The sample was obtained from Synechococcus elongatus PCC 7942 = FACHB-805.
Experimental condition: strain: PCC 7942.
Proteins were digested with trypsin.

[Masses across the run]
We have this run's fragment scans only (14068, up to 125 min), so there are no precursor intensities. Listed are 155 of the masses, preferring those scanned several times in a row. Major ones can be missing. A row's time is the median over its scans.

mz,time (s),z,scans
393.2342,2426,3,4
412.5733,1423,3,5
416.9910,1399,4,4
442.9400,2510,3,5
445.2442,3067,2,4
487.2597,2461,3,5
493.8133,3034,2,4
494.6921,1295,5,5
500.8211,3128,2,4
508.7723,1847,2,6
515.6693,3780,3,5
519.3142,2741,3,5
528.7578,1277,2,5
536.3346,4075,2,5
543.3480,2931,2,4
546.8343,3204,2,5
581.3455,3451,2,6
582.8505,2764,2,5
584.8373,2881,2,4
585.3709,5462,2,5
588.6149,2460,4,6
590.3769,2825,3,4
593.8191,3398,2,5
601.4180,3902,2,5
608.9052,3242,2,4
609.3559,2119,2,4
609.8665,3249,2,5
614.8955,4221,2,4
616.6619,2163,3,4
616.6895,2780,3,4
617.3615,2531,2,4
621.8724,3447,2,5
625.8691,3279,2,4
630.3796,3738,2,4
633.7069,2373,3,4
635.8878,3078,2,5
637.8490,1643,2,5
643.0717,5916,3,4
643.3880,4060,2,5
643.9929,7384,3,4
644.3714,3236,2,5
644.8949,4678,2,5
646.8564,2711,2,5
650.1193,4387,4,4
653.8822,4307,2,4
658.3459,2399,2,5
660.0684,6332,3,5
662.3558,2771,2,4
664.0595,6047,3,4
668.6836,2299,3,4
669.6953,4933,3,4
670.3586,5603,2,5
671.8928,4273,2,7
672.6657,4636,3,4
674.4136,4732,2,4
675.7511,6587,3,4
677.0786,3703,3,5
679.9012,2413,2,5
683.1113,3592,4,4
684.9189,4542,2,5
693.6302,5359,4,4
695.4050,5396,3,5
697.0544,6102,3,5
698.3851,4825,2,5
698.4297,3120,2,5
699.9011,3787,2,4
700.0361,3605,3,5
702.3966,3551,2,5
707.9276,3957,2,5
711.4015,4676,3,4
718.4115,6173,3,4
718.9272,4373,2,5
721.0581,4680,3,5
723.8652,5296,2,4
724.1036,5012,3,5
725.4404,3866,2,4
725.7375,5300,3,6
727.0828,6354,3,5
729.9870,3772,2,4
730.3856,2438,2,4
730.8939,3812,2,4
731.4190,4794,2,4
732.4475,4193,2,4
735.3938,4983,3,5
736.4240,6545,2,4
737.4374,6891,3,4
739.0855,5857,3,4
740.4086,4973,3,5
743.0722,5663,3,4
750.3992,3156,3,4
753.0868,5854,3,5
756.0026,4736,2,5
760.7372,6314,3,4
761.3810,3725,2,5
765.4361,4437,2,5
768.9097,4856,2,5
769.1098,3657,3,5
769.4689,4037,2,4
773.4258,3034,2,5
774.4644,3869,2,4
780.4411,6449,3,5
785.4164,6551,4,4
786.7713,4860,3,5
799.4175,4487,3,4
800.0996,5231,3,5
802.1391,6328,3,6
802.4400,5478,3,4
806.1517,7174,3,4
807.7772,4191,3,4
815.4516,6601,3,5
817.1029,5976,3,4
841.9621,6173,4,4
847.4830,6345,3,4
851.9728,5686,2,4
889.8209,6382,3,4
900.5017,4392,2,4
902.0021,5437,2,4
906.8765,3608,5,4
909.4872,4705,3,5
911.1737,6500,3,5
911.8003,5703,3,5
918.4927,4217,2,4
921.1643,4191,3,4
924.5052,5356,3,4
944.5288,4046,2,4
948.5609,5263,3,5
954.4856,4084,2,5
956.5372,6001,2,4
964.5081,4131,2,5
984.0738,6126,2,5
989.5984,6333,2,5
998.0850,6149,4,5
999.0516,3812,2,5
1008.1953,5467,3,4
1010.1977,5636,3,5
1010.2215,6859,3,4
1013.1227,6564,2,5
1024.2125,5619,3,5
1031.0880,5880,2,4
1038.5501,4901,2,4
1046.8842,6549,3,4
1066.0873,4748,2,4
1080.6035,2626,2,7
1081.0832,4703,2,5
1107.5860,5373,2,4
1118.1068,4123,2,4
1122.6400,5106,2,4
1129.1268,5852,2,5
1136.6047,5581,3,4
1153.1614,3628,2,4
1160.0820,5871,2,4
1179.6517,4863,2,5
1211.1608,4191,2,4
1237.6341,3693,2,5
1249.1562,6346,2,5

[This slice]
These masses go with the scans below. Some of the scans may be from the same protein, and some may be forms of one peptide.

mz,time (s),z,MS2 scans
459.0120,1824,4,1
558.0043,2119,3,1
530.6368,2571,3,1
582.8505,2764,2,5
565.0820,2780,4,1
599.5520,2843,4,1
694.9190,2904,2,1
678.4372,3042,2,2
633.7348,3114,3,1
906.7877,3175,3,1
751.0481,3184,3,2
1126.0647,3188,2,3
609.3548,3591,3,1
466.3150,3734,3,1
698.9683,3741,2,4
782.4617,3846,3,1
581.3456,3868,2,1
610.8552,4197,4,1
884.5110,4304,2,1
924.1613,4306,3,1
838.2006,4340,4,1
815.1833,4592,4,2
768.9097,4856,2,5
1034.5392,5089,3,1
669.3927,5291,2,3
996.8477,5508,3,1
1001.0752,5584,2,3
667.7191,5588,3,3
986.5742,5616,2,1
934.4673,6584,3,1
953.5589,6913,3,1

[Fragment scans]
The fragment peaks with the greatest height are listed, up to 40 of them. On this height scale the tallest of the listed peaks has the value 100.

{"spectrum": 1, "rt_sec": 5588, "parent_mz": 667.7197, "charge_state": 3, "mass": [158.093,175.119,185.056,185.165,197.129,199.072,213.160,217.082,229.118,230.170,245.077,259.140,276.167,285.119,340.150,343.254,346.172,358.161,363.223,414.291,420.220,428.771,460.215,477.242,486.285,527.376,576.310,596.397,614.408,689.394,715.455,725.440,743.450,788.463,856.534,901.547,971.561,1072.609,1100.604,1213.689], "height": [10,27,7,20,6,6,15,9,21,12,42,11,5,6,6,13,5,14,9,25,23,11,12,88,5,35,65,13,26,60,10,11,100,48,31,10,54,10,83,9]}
Likeliest peptide: [TMT6plex]-LALSEIDEIVLVGGSTR
Est. probability: 0.99
Labelled peaks: 158.09 [y1-NH3], 175.12 [y1], 185.17 [int(IV-CO)], 199.07 [int(SE-H2O)], 213.16 [int(IV)], 217.08 [int(SE)], 229.12 [int(ID)], 230.17 [cleaved tag], 245.08 [int(DE)], 259.14 [y2-NH3], 276.17 [y2], 340.15 [int(EID-H2O)], 343.25 [b1], 346.17 [y3-NH3], 358.16 [int(EID)], 414.29 [b2], 420.22 [y4], 460.22 [y5-NH3], 477.24 [y5], 527.38 [b3], 576.31 [y6], 596.40 [b4-H2O], 614.41 [b4], 689.39 [y7], 715.46 [a5], 725.44 [b5-H2O], 743.45 [b5], 788.46 [y8], 856.53 [b6], 901.55 [y9], 971.56 [b7], 1072.61 [a8], 1100.60 [b8], 1213.69 [b9]

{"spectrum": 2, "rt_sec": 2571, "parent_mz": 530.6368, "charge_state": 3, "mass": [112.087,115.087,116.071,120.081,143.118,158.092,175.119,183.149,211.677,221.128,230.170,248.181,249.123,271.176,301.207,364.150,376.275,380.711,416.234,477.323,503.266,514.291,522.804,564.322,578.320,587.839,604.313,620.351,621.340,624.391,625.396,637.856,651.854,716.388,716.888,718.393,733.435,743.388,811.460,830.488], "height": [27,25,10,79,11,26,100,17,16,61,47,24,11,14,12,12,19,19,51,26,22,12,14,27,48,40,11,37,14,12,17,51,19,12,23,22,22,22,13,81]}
Likeliest peptide: [TMT6plex]-ADSTRPLGQFLR
Est. probability: 0.99
Labelled peaks: 112.09 [immonium R-NH3], 120.08 [immonium F], 158.09 [y1-NH3], 175.12 [y1], 230.17 [cleaved tag], 271.18 [y2-NH3], 301.21 [b1], 380.71 [b5++], 416.23 [b2], 503.27 [b3], 514.29 [b8++], 578.32 [b9++], 587.84 [y10++], 604.31 [b4], 620.35 [y5], 651.85 [b10++], 733.44 [y6], 743.39 [b5-NH3], 830.49 [y7]

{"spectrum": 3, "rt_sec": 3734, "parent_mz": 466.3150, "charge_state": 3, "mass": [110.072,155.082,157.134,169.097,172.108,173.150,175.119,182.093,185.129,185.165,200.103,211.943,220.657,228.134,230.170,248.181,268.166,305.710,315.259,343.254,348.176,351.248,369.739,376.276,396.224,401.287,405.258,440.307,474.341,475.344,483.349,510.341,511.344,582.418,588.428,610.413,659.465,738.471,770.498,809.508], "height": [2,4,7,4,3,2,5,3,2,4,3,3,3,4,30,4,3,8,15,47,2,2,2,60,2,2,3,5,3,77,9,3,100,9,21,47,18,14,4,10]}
Likeliest peptide: [TMT6plex]-IPAVQAIVK[TMT6plex]
Est. probability: 0.99
Labelled peaks: 157.13 [int(AI-CO)], 169.10 [int(PA)], 172.11 [int(QA-CO)], 185.13 [int(AI)], 200.10 [int(QA)], 228.13 [int(VQ)], 230.17 [cleaved tag], 268.17 [int(PAV)], 315.26 [a1], 343.25 [b1], 376.28 [y1], 396.22 [int(PAVQ)], 440.31 [b2], 475.34 [y2], 483.35 [a3], 511.34 [b3], 582.42 [a4], 588.43 [y3], 610.41 [b4], 659.47 [y4], 738.47 [b5], 770.50 [y5-NH3], 809.51 [b6]

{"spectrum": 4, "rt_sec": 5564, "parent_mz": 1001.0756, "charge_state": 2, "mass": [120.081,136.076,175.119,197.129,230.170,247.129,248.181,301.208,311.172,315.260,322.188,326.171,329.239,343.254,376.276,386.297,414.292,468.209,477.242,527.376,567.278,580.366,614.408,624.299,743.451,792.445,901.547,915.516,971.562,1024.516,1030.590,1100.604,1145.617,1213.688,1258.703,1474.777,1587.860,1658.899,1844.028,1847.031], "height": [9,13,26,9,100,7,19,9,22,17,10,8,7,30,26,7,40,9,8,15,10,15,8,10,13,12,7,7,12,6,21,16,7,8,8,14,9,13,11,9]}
Same neutral mass as scan 1, in a different charge state and at about the same time. The peaks in common include scan 1's b4, b5, b7, b8, b9, y1, y5 and y9.
Likeliest peptide: [TMT6plex]-LALSEIDEIVLVGGSTR
Est. probability: 0.99
Labelled peaks: 175.12 [y1], 230.17 [cleaved tag], 315.26 [a1], 343.25 [b1], 386.30 [a2], 414.29 [b2], 477.24 [y5], 527.38 [b3], 614.41 [b4], 743.45 [b5], 901.55 [y9], 971.56 [b7], 1030.59 [y10], 1100.60 [b8], 1145.62 [y11], 1213.69 [b9], 1258.70 [y12], 1474.78 [y14], 1587.86 [y15], 1658.90 [y16]

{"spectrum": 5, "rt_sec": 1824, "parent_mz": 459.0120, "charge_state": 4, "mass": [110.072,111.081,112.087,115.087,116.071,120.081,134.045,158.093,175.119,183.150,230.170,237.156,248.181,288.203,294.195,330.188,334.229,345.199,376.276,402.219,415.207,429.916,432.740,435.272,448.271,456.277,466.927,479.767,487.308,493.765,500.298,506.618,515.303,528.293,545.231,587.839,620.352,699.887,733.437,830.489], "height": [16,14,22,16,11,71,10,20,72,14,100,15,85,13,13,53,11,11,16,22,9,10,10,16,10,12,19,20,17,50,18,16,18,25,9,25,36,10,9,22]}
Against scan 2, the neutral mass is about 243.13 Da heavier. Recurring here: scan 2's y1, y5, y6, y7 and y10++. Moved by the same mass, divided by the ion's charge: scan 2's b9++ to 699.89 (b11++ here).
Likeliest peptide: [TMT6plex]-SRADSTRPLGQFLR
Est. probability: 0.99
Labelled peaks: 112.09 [immonium R-NH3], 120.08 [immonium F], 158.09 [y1-NH3], 175.12 [y1], 230.17 [cleaved tag], 237.16 [b2++], 288.20 [y2], 330.19 [b4++], 435.27 [y3], 456.28 [b2-NH3], 466.93 [b11+++], 493.77 [b7-NH3++], 587.84 [y10++], 620.35 [y5], 699.89 [b11++], 733.44 [y6], 830.49 [y7]

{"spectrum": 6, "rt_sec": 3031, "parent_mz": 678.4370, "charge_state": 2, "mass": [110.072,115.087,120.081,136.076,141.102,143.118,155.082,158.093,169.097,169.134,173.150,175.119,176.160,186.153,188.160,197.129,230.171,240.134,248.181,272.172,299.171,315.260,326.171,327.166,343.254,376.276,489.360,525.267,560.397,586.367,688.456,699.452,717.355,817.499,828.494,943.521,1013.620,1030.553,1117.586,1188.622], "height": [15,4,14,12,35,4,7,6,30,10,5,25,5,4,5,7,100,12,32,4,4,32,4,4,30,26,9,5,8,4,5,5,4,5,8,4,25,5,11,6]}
Likeliest peptide: [TMT6plex]-IPVEQAIK[TMT6plex]
Est. probability: 0.99
Labelled peaks: 230.17 [cleaved tag], 315.26 [a1], 326.17 [int(PVE)], 343.25 [b1], 376.28 [y1], 489.36 [y2], 525.27 [int(PVEQA)], 560.40 [y3], 688.46 [y4], 817.50 [y5], 1013.62 [y7]

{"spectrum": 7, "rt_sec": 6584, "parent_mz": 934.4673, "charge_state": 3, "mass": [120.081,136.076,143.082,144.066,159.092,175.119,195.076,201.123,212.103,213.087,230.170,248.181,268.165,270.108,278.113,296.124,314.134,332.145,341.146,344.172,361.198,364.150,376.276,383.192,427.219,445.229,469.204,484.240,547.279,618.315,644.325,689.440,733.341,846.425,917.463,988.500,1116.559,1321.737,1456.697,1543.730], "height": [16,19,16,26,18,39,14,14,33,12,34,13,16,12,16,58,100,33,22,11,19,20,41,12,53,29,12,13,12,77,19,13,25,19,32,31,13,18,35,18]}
Likeliest peptide: [Acetyl]-TSTLQATDIATLSPNEQAAIDAWWR
Est. probability: 0.99
Labelled peaks: 143.08 [int(AA)], 144.07 [b1], 159.09 [immonium W], 175.12 [y1], 201.12 [int(LS)], 212.10 [int(PN)], 213.09 [b2-H2O], 314.13 [b3-H2O], 332.15 [b3], 341.15 [int(PNE)], 344.17 [y2-NH3], 361.20 [y2], 427.22 [b4-H2O], 445.23 [b4], 469.20 [int(PNEQ)], 547.28 [y3], 618.32 [y4], 644.33 [b6], 733.34 [y5], 846.43 [y6], 917.46 [y7], 988.50 [y8], 1116.56 [y9], 1456.70 [y12], 1543.73 [y13]

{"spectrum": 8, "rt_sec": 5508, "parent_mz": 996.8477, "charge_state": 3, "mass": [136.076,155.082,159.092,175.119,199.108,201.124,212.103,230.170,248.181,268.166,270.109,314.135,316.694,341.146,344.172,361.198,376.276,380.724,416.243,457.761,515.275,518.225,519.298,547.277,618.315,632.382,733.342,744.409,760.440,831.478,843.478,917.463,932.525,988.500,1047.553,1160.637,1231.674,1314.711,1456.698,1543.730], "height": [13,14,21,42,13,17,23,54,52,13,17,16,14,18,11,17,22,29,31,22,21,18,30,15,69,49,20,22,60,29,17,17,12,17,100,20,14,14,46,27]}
Relative to scan 7, the neutral mass is about 187.14 Da heavier. Recurring here: scan 7's y2, y3, y4, y5, y7, y8, y12 and y13. Shifted by that mass: scan 7's b3 to 519.30, b4 to 632.38, b6 to 831.48.
Likeliest peptide: [TMT6plex]-TSTLQATDIATLSPNEQAAIDAWWR
Est. probability: 0.99
Labelled peaks: 159.09 [immonium W], 175.12 [y1], 201.12 [int(LS)], 212.10 [int(PN)], 230.17 [cleaved tag], 341.15 [int(PNE)], 344.17 [y2-NH3], 361.20 [y2], 519.30 [b3], 547.28 [y3], 618.32 [y4], 632.38 [b4], 733.34 [y5], 760.44 [b5], 831.48 [b6], 917.46 [y7], 932.53 [b7], 988.50 [y8], 1047.55 [b8], 1160.64 [b9], 1231.67 [b10], 1314.71 [b11-H2O], 1456.70 [y12], 1543.73 [y13]

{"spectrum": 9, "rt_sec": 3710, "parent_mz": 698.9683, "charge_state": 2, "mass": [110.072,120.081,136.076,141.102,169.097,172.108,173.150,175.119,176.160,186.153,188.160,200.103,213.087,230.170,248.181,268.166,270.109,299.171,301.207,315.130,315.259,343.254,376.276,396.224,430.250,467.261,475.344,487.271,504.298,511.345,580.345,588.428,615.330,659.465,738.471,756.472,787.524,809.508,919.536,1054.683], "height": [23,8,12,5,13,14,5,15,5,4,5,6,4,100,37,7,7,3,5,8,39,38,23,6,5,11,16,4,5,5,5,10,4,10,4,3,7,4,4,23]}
Same neutral mass as scan 3, at another charge and at about the same time. Shared peaks include that scan's b1, b3, b5, b6, y1, y2, y3 and y4.
Likeliest peptide: [TMT6plex]-IPAVQAIVK[TMT6plex]
Est. probability: 0.99
Labelled peaks: 230.17 [cleaved tag], 268.17 [int(PAV)], 299.17 [int(AVQ)], 315.26 [a1], 343.25 [b1], 376.28 [y1], 396.22 [int(PAVQ)], 467.26 [int(PAVQA)], 475.34 [y2], 511.35 [b3], 580.35 [int(PAVQAI)], 588.43 [y3], 659.47 [y4], 738.47 [b5], 787.52 [y5], 809.51 [b6], 1054.68 [y8]

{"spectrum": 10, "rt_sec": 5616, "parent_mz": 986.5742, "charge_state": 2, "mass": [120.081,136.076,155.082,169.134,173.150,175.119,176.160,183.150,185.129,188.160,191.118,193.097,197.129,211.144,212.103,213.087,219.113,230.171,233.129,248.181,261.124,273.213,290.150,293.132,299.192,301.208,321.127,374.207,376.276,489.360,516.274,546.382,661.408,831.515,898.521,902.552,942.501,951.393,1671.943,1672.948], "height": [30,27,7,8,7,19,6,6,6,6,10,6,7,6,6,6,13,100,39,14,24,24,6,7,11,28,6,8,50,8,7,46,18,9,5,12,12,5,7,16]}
Likeliest peptide: [TMT6plex]-APVSSLNILLSSTVWR
Est. probability: 0.60
Not ruled out: none of these (confidence 0.40)
Labelled peaks: 175.12 [y1], 230.17 [cleaved tag], 273.21 [a1], 301.21 [b1], 898.52 [b7], 1671.94 [y15]

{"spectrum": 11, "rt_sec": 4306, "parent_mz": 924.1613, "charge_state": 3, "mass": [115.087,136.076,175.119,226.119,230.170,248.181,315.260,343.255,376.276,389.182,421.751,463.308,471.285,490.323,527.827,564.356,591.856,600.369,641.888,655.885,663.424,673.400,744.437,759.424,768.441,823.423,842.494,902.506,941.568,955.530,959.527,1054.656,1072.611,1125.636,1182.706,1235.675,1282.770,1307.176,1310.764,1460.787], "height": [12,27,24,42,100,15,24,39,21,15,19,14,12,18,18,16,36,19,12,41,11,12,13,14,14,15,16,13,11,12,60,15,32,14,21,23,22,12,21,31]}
Likeliest peptide: [TMT6plex]-LFGPDETASNRLDAVYEVTSK[TMT6plex]
Est. probability: 0.90
Labelled peaks: 136.08 [immonium Y], 230.17 [cleaved tag], 315.26 [a1], 343.26 [b1], 376.28 [y1], 463.31 [y2], 490.32 [b2], 564.36 [y3], 663.42 [y4], 759.42 [b5], 823.42 [b13++], 955.53 [y6], 1125.64 [y8]
Likely also present: [TMT6plex]-DRIVEVLQQPQYLGSAAGTVLQR (3+, m/z 924.18): 175.12 [y1], 673.40 [y6], 744.44 [y7], 842.49 [b5], 902.51 [y9], 941.57 [b6], 959.53 [y10], 1072.61 [y11], 1182.71 [b8], 1235.68 [y12], 1310.76 [b9], 1460.79 [y14]

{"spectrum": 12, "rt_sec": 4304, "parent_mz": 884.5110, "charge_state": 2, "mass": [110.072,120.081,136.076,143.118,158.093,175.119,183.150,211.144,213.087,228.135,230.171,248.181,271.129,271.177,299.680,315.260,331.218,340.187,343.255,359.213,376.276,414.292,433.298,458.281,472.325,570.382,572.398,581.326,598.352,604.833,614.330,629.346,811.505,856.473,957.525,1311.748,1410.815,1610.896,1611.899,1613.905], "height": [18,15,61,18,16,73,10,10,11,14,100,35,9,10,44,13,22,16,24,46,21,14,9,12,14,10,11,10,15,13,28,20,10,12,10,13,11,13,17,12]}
Likeliest peptide: [TMT6plex]-EVGNINTPLELAIR
Est. probability: 0.99
Labelled peaks: 158.09 [y1-NH3], 175.12 [y1], 230.17 [cleaved tag], 271.18 [y2-NH3], 331.22 [a1], 340.19 [int(PLE)], 359.21 [b1], 458.28 [b2], 472.33 [y4], 629.35 [b4], 811.51 [y7], 856.47 [b6], 957.53 [b7]

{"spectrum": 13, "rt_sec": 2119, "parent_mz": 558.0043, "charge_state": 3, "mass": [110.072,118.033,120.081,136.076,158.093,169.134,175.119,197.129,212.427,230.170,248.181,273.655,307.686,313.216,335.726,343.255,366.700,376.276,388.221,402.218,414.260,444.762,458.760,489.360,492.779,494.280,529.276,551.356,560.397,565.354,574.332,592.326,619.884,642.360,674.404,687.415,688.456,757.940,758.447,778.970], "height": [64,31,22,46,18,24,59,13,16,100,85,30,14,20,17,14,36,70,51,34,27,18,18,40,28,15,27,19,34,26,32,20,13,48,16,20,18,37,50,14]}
Compared with scan 6, the neutral mass is about 316.13 Da heavier. Recurring here: scan 6's y1, y2, y3 and y4.
Likeliest peptide: [TMT6plex]-C[Carbamidomethyl]RIPVEQAIK[TMT6plex]
Est. probability: 0.99
Labelled peaks: 230.17 [cleaved tag], 273.66 [b2++], 376.28 [y1], 489.36 [y2], 492.78 [b6++], 529.28 [b2-NH3], 560.40 [y3], 592.33 [b8++], 642.36 [b3-NH3], 688.46 [y4]

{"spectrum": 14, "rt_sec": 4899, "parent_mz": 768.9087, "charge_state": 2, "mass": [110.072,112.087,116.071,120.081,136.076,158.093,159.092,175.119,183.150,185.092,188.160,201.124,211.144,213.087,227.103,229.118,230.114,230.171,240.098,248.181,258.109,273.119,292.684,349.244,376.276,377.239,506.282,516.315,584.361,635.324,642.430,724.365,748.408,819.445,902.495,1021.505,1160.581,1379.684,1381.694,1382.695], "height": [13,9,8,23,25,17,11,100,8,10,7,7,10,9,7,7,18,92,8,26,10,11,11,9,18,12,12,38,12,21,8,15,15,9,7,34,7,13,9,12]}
Likeliest peptide: [TMT6plex]-FEELASDLIDR
Est. probability: 0.99
Labelled peaks: 112.09 [immonium R-NH3], 120.08 [immonium F], 158.09 [y1-NH3], 175.12 [y1], 201.12 [int(DL-CO)], 229.12 [int(DL)], 230.17 [cleaved tag], 273.12 [y2-NH3], 349.24 [a1], 377.24 [b1], 506.28 [b2], 516.32 [y4], 635.32 [b3], 748.41 [b4], 819.45 [b5], 902.50 [y8], 1021.51 [b7], 1160.58 [y10]

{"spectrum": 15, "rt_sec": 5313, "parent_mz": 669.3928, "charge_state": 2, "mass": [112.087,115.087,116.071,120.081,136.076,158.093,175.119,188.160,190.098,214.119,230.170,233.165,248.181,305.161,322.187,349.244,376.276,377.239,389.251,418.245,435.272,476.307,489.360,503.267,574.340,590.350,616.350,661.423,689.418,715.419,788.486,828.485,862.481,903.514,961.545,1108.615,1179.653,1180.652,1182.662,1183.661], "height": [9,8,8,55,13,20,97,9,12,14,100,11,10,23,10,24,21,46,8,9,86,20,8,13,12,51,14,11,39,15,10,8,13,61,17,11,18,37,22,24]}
Likeliest peptide: [TMT6plex]-FVNVVDLFR
Est. probability: 0.99
Labelled peaks: 112.09 [immonium R-NH3], 120.08 [immonium F], 158.09 [y1-NH3], 175.12 [y1], 214.12 [int(VN)], 230.17 [cleaved tag], 305.16 [y2-NH3], 322.19 [y2], 349.24 [a1], 377.24 [b1], 418.25 [y3-NH3], 435.27 [y3], 476.31 [b2], 590.35 [b3], 661.42 [a4], 689.42 [b4], 788.49 [b5], 862.48 [y7], 903.51 [b6], 961.55 [y8]

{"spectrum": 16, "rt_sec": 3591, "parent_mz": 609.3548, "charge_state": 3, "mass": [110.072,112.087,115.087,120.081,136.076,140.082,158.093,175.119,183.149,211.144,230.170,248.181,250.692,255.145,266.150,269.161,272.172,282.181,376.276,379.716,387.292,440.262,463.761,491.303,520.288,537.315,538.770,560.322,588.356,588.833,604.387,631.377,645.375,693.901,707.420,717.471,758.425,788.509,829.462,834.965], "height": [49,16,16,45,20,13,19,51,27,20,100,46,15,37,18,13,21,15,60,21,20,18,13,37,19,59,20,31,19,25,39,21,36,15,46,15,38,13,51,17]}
Likeliest peptide: [TMT6plex]-SLGTFRLDGIPPAPR
Est. probability: 0.99
Labelled peaks: 112.09 [immonium R-NH3], 120.08 [immonium F], 158.09 [y1-NH3], 175.12 [y1], 230.17 [cleaved tag], 255.15 [y2-NH3], 266.15 [int(PPA)], 269.16 [y5++], 272.17 [y2], 440.26 [y4], 520.29 [y5-NH3], 537.32 [y5], 560.32 [b8++], 588.36 [b4], 588.83 [b9++], 645.38 [b10++], 693.90 [b11++], 707.42 [y7]

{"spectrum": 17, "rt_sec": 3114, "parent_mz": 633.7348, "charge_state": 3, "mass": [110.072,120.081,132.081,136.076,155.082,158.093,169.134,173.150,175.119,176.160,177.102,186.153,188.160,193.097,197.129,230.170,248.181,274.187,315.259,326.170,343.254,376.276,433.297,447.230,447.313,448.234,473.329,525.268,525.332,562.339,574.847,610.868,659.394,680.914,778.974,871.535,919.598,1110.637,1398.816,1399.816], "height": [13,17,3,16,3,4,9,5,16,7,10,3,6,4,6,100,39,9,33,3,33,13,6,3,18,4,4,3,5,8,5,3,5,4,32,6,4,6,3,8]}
Likeliest peptide: [TMT6plex]-IPVEQAIK[TMT6plex]DAK[TMT6plex]
Est. probability: 0.99
Labelled peaks: 230.17 [cleaved tag], 315.26 [a1], 326.17 [int(PVE)], 343.25 [b1], 376.28 [y1], 447.31 [y2], 525.27 [int(PVEQA)], 562.34 [y3], 680.91 [y8++], 778.97 [y10++], 919.60 [y4]

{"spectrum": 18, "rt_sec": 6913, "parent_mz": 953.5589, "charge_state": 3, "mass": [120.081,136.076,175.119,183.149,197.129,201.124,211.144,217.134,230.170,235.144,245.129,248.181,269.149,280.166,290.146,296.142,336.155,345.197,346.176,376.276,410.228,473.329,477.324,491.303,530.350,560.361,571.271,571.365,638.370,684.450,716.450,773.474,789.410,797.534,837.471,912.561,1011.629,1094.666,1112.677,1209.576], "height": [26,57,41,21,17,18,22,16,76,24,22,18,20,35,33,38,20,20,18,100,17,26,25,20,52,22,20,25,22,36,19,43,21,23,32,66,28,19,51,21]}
Likeliest peptide: [TMT6plex]-DILLLDVTPLSLGVETLGGVM[Oxidation]TK[TMT6plex]
Est. probability: 0.90
Labelled peaks: 230.17 [cleaved tag], 345.20 [b1], 376.28 [y1], 477.32 [y2], 560.36 [y3-CH4SO], 571.37 [b3], 684.45 [b4], 716.45 [y5-CH4SO], 773.47 [y6-CH4SO], 797.53 [b5], 837.47 [y6], 912.56 [b6], 1011.63 [b7], 1094.67 [b8-H2O], 1112.68 [b8]

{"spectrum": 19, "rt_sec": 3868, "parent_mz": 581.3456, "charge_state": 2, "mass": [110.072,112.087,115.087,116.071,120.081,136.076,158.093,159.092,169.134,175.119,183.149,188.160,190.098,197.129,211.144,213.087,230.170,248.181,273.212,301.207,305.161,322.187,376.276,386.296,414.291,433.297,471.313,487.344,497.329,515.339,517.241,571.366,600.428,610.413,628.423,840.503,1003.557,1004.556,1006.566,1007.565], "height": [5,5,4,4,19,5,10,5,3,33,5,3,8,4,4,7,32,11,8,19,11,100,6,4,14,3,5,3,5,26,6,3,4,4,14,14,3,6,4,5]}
Likeliest peptide: [TMT6plex]-ALTLPDFR
Est. probability: 0.99
Labelled peaks: 112.09 [immonium R-NH3], 120.08 [immonium F], 158.09 [y1-NH3], 175.12 [y1], 183.15 [int(LP-CO)], 211.14 [int(LP)], 213.09 [int(PD)], 230.17 [cleaved tag], 273.21 [a1], 301.21 [b1], 305.16 [y2-NH3], 322.19 [y2], 386.30 [a2], 414.29 [b2], 487.34 [a3], 497.33 [b3-H2O], 515.34 [b3], 517.24 [y4-NH3], 600.43 [a4], 610.41 [b4-H2O], 628.42 [b4], 840.50 [b6]

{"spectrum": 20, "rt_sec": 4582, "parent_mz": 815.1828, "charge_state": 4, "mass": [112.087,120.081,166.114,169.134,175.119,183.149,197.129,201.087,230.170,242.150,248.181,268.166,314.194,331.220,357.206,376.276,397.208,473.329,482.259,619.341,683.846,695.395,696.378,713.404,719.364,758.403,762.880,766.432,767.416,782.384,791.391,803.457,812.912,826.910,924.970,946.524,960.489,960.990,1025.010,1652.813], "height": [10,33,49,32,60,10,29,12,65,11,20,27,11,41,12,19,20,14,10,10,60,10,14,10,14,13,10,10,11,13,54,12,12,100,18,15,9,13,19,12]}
Likeliest peptide: [TMT6plex]-SYRPEELFDASGAPVAELQAIAPIGDRR
Est. probability: 0.90
Labelled peaks: 112.09 [immonium R-NH3], 120.08 [immonium F], 166.11 [y2++], 169.13 [int(PV-CO)], 175.12 [y1], 197.13 [int(PV)], 201.09 [int(AE)], 230.17 [cleaved tag], 242.15 [int(LQ)], 268.17 [int(APV)], 314.19 [y2-NH3], 331.22 [y2], 357.21 [y6++], 397.21 [int(PVAE)], 619.34 [b3-NH3], 683.85 [b9++], 695.40 [y6-H2O], 696.38 [y6-NH3], 713.40 [y6], 719.36 [b10++], 762.88 [b11++], 766.43 [y7-H2O], 767.42 [y7-NH3], 782.38 [b12-H2O++], 791.39 [b12++], 803.46 [y15++], 826.91 [b13++], 924.97 [b15++], 946.52 [y19++], 960.49 [b16++], 960.99 [b16++ iso1], 1025.01 [b17++], 1652.81 [b13]

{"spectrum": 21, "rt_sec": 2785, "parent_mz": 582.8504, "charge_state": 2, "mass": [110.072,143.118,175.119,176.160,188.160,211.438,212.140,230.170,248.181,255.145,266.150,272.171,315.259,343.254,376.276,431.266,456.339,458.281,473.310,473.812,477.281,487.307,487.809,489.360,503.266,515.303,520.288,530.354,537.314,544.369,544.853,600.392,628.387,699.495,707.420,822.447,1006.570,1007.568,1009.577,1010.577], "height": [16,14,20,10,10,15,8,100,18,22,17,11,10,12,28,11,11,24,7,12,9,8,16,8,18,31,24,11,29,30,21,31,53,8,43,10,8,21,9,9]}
Relative to scan 16, the neutral mass is about 661.36 Da lighter. The peaks in common include scan 16's y1, y2, y5 and y7.
Likeliest peptide: [TMT6plex]-LDGIPPAPR
Est. probability: 0.99
Labelled peaks: 175.12 [y1], 230.17 [cleaved tag], 255.15 [y2-NH3], 266.15 [int(PPA)], 272.17 [y2], 315.26 [a1], 343.25 [b1], 458.28 [b2], 487.31 [a3], 515.30 [b3], 520.29 [y5-NH3], 537.31 [y5], 600.39 [a4], 628.39 [b4], 707.42 [y7], 822.45 [y8]

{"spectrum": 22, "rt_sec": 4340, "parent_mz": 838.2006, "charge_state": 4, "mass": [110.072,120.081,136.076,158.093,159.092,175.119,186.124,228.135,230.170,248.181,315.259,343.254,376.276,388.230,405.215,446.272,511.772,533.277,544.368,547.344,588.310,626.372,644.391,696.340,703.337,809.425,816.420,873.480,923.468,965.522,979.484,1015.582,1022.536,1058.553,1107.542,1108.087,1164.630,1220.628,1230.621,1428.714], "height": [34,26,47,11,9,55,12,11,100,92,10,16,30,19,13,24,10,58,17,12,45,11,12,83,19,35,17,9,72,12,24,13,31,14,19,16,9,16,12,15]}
Likeliest peptide: [TMT6plex]-STDYINVIVADK[TMT6plex]QSHLQYLDAEAAAR
Est. probability: 0.99
Labelled peaks: 110.07 [immonium H], 136.08 [immonium Y], 158.09 [y1-NH3], 175.12 [y1], 228.14 [int(IN)], 230.17 [cleaved tag], 388.23 [y4], 405.22 [int(LQY)], 533.28 [b3], 588.31 [y6], 696.34 [b4], 703.34 [y7], 809.43 [b5], 816.42 [y8], 923.47 [b6], 965.52 [y15++], 979.48 [y9], 1022.54 [b7], 1058.55 [y17++], 1107.54 [y10], 1108.09 [y18++], 1164.63 [y19++], 1220.63 [y11]

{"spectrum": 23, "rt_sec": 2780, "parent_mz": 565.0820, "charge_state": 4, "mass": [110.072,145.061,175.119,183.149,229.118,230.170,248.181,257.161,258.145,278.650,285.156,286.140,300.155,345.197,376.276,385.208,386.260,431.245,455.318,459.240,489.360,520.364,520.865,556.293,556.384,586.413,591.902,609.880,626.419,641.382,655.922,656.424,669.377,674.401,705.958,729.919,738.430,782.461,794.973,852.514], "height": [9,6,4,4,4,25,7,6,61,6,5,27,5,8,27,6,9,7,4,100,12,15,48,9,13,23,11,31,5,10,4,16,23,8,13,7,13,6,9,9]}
Likeliest peptide: [TMT6plex]-DNPLLQEPLRPEHIK[TMT6plex]
Est. probability: 0.99
Labelled peaks: 110.07 [immonium H], 230.17 [cleaved tag], 345.20 [b1], 376.28 [y1], 431.25 [a2], 459.24 [b2], 489.36 [y2], 556.29 [b3], 609.88 [y8++], 626.42 [y3], 641.38 [a4], 669.38 [b4], 674.40 [y9++], 729.92 [y10-NH3++], 738.43 [y10++], 782.46 [b5], 794.97 [y11++], 852.51 [y5]

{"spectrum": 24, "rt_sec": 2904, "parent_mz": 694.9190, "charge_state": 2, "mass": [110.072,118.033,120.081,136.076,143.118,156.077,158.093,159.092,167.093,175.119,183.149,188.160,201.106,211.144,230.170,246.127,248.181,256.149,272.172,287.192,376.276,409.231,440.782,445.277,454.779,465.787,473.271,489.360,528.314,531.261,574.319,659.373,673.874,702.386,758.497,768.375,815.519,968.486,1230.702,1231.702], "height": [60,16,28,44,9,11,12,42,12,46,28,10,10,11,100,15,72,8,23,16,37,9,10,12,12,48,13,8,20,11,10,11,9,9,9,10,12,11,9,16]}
Likeliest peptide: [TMT6plex]-GWTGPATIK[TMT6plex]
Est. probability: 0.99
Labelled peaks: 159.09 [immonium W], 230.17 [cleaved tag], 287.19 [b1], 376.28 [y1], 445.28 [a2], 473.27 [b2], 489.36 [y2], 574.32 [b3], 758.50 [y5], 815.52 [y6]

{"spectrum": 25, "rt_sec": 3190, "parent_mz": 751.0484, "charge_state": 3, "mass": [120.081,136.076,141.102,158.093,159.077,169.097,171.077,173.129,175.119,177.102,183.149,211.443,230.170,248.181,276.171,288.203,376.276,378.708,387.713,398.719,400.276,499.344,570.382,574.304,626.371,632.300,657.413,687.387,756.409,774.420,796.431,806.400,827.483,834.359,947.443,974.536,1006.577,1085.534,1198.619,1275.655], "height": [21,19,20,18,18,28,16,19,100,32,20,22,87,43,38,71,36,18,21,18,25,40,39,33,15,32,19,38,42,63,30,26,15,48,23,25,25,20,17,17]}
Likeliest peptide: [TMT6plex]-EQSISITGASTLSDNEVDR
Est. probability: 0.90
Labelled peaks: 158.09 [y1-NH3], 175.12 [y1], 230.17 [cleaved tag], 574.30 [b3], 632.30 [y5], 687.39 [b4], 756.41 [b5-H2O], 774.42 [b5], 834.36 [y7], 947.44 [y8]
Likely also present: [TMT6plex]-GLVASTSEPATSINTSTDLR (3+, m/z 750.40): 288.20 [y2], 400.28 [b2], 499.34 [b3], 570.38 [b4], 657.41 [b5], 806.40 [y7], 974.54 [b8], 1275.66 [y12]

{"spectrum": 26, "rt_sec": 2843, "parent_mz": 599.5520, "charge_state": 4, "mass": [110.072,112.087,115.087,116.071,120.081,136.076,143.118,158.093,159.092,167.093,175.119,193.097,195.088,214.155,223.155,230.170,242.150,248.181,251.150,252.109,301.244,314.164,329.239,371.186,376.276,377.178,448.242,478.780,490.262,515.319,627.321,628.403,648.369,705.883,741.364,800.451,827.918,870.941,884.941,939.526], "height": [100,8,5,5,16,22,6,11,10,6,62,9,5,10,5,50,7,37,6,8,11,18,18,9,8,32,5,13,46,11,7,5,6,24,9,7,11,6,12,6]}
Likeliest peptide: [TMT6plex]-VWLGDRIPEDEDGGHLSDR
Est. probability: 0.99
Labelled peaks: 110.07 [immonium H], 112.09 [immonium R-NH3], 158.09 [y1-NH3], 159.09 [immonium W], 167.09 [int(GH-CO)], 175.12 [y1], 195.09 [int(GH)], 223.16 [int(HL-CO)], 230.17 [cleaved tag], 251.15 [int(HL)], 252.11 [int(GGH)], 301.24 [a1], 314.16 [y5++], 329.24 [b1], 371.19 [y7++], 377.18 [y3], 478.78 [b6++], 490.26 [y4], 515.32 [b2], 627.32 [y5], 628.40 [b3], 648.37 [b9++], 705.88 [b10++], 741.36 [y7], 800.45 [b5], 827.92 [b12++], 884.94 [b14++], 939.53 [b6-NH3]

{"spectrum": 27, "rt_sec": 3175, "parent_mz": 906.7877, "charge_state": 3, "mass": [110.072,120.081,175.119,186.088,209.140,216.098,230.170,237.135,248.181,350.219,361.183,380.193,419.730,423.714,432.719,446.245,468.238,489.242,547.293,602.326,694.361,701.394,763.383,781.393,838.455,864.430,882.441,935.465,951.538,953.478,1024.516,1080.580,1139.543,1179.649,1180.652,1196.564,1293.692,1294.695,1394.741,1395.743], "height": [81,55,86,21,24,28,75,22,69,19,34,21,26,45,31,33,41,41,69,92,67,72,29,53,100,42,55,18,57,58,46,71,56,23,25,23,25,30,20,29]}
Likeliest peptide: [TMT6plex]-SETFSTAADGQTNVEIHVLQGER
Est. probability: 0.99
Labelled peaks: 110.07 [immonium H], 120.08 [immonium F], 175.12 [y1], 186.09 [int(GQ)], 209.14 [int(HV-CO)], 216.10 [int(TN)], 230.17 [cleaved tag], 237.14 [int(HV)], 350.22 [int(IHV)], 361.18 [y3], 380.19 [int(EIH)], 419.73 [y7++], 446.25 [b2], 489.24 [y4], 547.29 [b3], 602.33 [y5], 694.36 [b4], 701.39 [y6], 763.38 [b5-H2O], 781.39 [b5], 838.46 [y7], 864.43 [b6-H2O], 882.44 [b6], 935.47 [b7-H2O], 951.54 [y8], 953.48 [b7], 1024.52 [b8], 1080.58 [y9], 1139.54 [b9], 1179.65 [y10], 1180.65 [y10 iso1], 1196.56 [b10], 1293.69 [y11], 1294.70 [y11 iso1], 1394.74 [y12], 1395.74 [y12 iso1]

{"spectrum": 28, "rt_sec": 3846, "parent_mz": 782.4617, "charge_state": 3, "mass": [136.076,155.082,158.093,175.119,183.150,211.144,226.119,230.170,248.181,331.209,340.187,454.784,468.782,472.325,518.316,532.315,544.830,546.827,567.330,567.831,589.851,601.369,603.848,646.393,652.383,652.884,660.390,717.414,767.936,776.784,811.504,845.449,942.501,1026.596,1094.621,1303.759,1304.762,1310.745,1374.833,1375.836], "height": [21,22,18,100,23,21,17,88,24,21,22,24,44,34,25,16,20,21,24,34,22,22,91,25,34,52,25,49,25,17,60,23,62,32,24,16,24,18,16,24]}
Compared with scan 12, this peptide measures about 577.36 Da heavier. Recurring here: that scan's y1, y4 and y7.
Likeliest peptide: [TMT6plex]-GYK[TMT6plex]EVGNINTPLELAIR
Est. probability: 0.99
Labelled peaks: 136.08 [immonium Y], 158.09 [y1-NH3], 175.12 [y1], 183.15 [int(PL-CO)], 211.14 [int(PL)], 230.17 [cleaved tag], 340.19 [int(PLE)], 468.78 [b4++], 472.33 [y4], 518.32 [b5++], 546.83 [b6++], 601.37 [y5], 603.85 [b7++], 660.39 [b8++], 717.41 [b9++], 767.94 [b10++], 776.78 [parent-NH3+++], 811.50 [y7], 1026.60 [y9], 1310.75 [y12]

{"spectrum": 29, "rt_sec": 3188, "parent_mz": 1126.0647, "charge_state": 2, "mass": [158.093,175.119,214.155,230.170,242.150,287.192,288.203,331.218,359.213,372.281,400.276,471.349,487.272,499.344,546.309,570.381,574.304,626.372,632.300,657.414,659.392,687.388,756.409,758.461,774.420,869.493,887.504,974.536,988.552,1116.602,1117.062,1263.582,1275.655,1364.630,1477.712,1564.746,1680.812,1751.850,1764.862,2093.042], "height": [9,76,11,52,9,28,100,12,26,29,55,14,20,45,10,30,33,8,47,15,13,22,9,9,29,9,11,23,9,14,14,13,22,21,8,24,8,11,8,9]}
The same neutral mass as scan 25, in a different charge state and at about the same time. Shared peaks include that scan's b3, b4, b5, y1 and y5.
Likeliest peptide: [TMT6plex]-EQSISITGASTLSDNEVDR
Est. probability: 0.99
Labelled peaks: 158.09 [y1-NH3], 175.12 [y1], 230.17 [cleaved tag], 331.22 [a1], 359.21 [b1], 487.27 [b2], 546.31 [a3], 574.30 [b3], 632.30 [y5], 659.39 [a4], 687.39 [b4], 756.41 [b5-H2O], 774.42 [b5], 869.49 [b6-H2O], 887.50 [b6], 988.55 [b7], 1116.60 [b9], 1117.06 [parent-H2O++], 1263.58 [y12], 1364.63 [y13], 1477.71 [y14], 1564.75 [y15], 1764.86 [y17]
Likely also present: [TMT6plex]-GLVASTSEPATSINTSTDLR (2+, m/z 1125.09): 288.20 [y2], 400.28 [b2], 499.34 [b3], 570.38 [b4], 657.41 [b5], 758.46 [b6], 974.54 [b8], 1275.66 [y12]

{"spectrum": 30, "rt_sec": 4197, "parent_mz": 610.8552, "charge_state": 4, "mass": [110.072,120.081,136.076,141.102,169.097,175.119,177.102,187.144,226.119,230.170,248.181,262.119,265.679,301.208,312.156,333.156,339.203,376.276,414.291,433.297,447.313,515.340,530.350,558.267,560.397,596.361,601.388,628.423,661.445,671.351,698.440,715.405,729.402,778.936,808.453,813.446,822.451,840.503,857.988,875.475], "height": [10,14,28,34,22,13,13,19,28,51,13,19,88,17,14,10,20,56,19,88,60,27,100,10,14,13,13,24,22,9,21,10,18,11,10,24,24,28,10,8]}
Relative to scan 19, the neutral mass is about 1278.72 Da heavier. Recurring here: scan 19's b1, b2, b3, b4 and b6.
Likeliest peptide: [TMT6plex]-ALTLPDFRDQAVSVPAPGK[TMT6plex]
Est. probability: 0.99
Labelled peaks: 120.08 [immonium F], 141.10 [int(PA-CO)], 169.10 [int(PA)], 226.12 [int(APG)], 230.17 [cleaved tag], 265.68 [y3++], 301.21 [b1], 376.28 [y1], 414.29 [b2], 433.30 [y2], 515.34 [b3], 530.35 [y3], 601.39 [y4], 628.42 [b4], 698.44 [y5], 729.40 [b11++], 778.94 [b12++], 813.45 [b13-H2O++], 822.45 [b13++], 840.50 [b6]

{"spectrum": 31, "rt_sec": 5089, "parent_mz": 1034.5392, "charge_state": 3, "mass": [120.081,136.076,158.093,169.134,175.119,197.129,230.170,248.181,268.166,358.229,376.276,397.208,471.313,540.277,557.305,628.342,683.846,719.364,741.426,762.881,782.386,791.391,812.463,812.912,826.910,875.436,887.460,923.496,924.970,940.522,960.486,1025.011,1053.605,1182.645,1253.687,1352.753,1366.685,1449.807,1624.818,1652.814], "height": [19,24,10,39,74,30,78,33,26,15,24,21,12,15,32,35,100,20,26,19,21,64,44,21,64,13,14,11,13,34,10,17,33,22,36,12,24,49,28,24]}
Compared with scan 20, the neutral mass is about 156.11 Da lighter. The peaks in common include that scan's b11++, b12++, b13, b13++, b15++, b16++, b17++ and y1. Moved by the same mass: scan 20's y6 to 557.31 (y5 here).
Likeliest peptide: [TMT6plex]-SYRPEELFDASGAPVAELQAIAPIGDR
Est. probability: 0.99
Labelled peaks: 120.08 [immonium F], 136.08 [immonium Y], 158.09 [y1-NH3], 169.13 [int(PV-CO)], 175.12 [y1], 197.13 [int(PV)], 230.17 [cleaved tag], 268.17 [int(APV)], 397.21 [int(PVAE)], 540.28 [y5-NH3], 557.31 [y5], 628.34 [y6], 683.85 [b9++], 719.36 [b10++], 741.43 [y7], 762.88 [b11++], 782.39 [b12-H2O++], 791.39 [b12++], 812.46 [y8], 826.91 [b13++], 875.44 [b14++], 923.50 [y9-NH3], 924.97 [b15++], 940.52 [y9], 960.49 [b16++], 1025.01 [b17++], 1053.61 [y10], 1182.65 [y11], 1253.69 [y12], 1352.75 [y13], 1366.69 [b9], 1449.81 [y14], 1624.82 [a13], 1652.81 [b13]

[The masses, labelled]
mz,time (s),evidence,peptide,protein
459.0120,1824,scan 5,[TMT6plex]-SRADSTRPLGQFLR,Synpcc7942_2080
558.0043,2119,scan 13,[TMT6plex]-C[Carbamidomethyl]RIPVEQAIK[TMT6plex],dnaK2
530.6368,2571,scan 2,[TMT6plex]-ADSTRPLGQFLR,Synpcc7942_2080
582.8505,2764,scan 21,[TMT6plex]-LDGIPPAPR,dnaK2
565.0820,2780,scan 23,[TMT6plex]-DNPLLQEPLRPEHIK[TMT6plex],Synpcc7942_2080
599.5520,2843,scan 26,[TMT6plex]-VWLGDRIPEDEDGGHLSDR,Synpcc7942_2080
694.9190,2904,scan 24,[TMT6plex]-GWTGPATIK[TMT6plex],Synpcc7942_2080
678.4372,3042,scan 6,[TMT6plex]-IPVEQAIK[TMT6plex],dnaK2
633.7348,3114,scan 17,[TMT6plex]-IPVEQAIK[TMT6plex]DAK[TMT6plex],dnaK2
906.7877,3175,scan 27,[TMT6plex]-SETFSTAADGQTNVEIHVLQGER,dnaK2
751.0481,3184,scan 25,[TMT6plex]-EQSISITGASTLSDNEVDR,dnaK2
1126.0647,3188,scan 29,[TMT6plex]-EQSISITGASTLSDNEVDR,dnaK2
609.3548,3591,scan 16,[TMT6plex]-SLGTFRLDGIPPAPR,dnaK2
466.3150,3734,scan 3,[TMT6plex]-IPAVQAIVK[TMT6plex],dnaK2
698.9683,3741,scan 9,[TMT6plex]-IPAVQAIVK[TMT6plex],dnaK2
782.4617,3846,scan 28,[TMT6plex]-GYK[TMT6plex]EVGNINTPLELAIR,Synpcc7942_2080
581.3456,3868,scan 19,[TMT6plex]-ALTLPDFR,Synpcc7942_2080
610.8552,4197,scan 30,[TMT6plex]-ALTLPDFRDQAVSVPAPGK[TMT6plex],Synpcc7942_2080
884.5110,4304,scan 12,[TMT6plex]-EVGNINTPLELAIR,Synpcc7942_2080
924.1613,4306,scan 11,[TMT6plex]-LFGPDETASNRLDAVYEVTSK[TMT6plex],Synpcc7942_2080
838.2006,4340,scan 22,[TMT6plex]-STDYINVIVADK[TMT6plex]QSHLQYLDAEAAAR,Synpcc7942_2080
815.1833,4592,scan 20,[TMT6plex]-SYRPEELFDASGAPVAELQAIAPIGDRR,Synpcc7942_2080
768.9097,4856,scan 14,[TMT6plex]-FEELASDLIDR,dnaK2
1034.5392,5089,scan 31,[TMT6plex]-SYRPEELFDASGAPVAELQAIAPIGDR,Synpcc7942_2080
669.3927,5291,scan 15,[TMT6plex]-FVNVVDLFR,Synpcc7942_2080
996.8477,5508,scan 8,[TMT6plex]-TSTLQATDIATLSPNEQAAIDAWWR,Synpcc7942_2080
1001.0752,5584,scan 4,[TMT6plex]-LALSEIDEIVLVGGSTR,dnaK2
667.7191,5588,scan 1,[TMT6plex]-LALSEIDEIVLVGGSTR,dnaK2
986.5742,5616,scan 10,[TMT6plex]-APVSSLNILLSSTVWR (uncertain),"Synpcc7942_2080, if the peptide is right"
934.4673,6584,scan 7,[Acetyl]-TSTLQATDIATLSPNEQAAIDAWWR,Synpcc7942_2080
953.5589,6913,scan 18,[TMT6plex]-DILLLDVTPLSLGVETLGGVM[Oxidation]TK[TMT6plex],dnaK2

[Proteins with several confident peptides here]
- Scans 1, 3, 4, 6, 9, 13, 14, 16, 17, 18, 21, 25, 27 and 29: 11 peptides of Chaperone protein dnaK2 (dnaK2, P50021). These scans cover residues 299-348, 382-404, 417-439, 447-461 and 490-508 of its 634 residues.
- Scans 2, 5, 7, 8, 11, 12, 15, 19, 20, 22, 23, 24, 26, 28, 30 and 31: 15 peptides of Probable phosphoketolase (Synpcc7942_2080, Q31LF9). These scans cover residues 2-26, 40-54, 294-302, 336-363, 378-410, 422-461, 582-607, 660-668 and 722-738 of its 796 residues. Scan 10 may belong here too.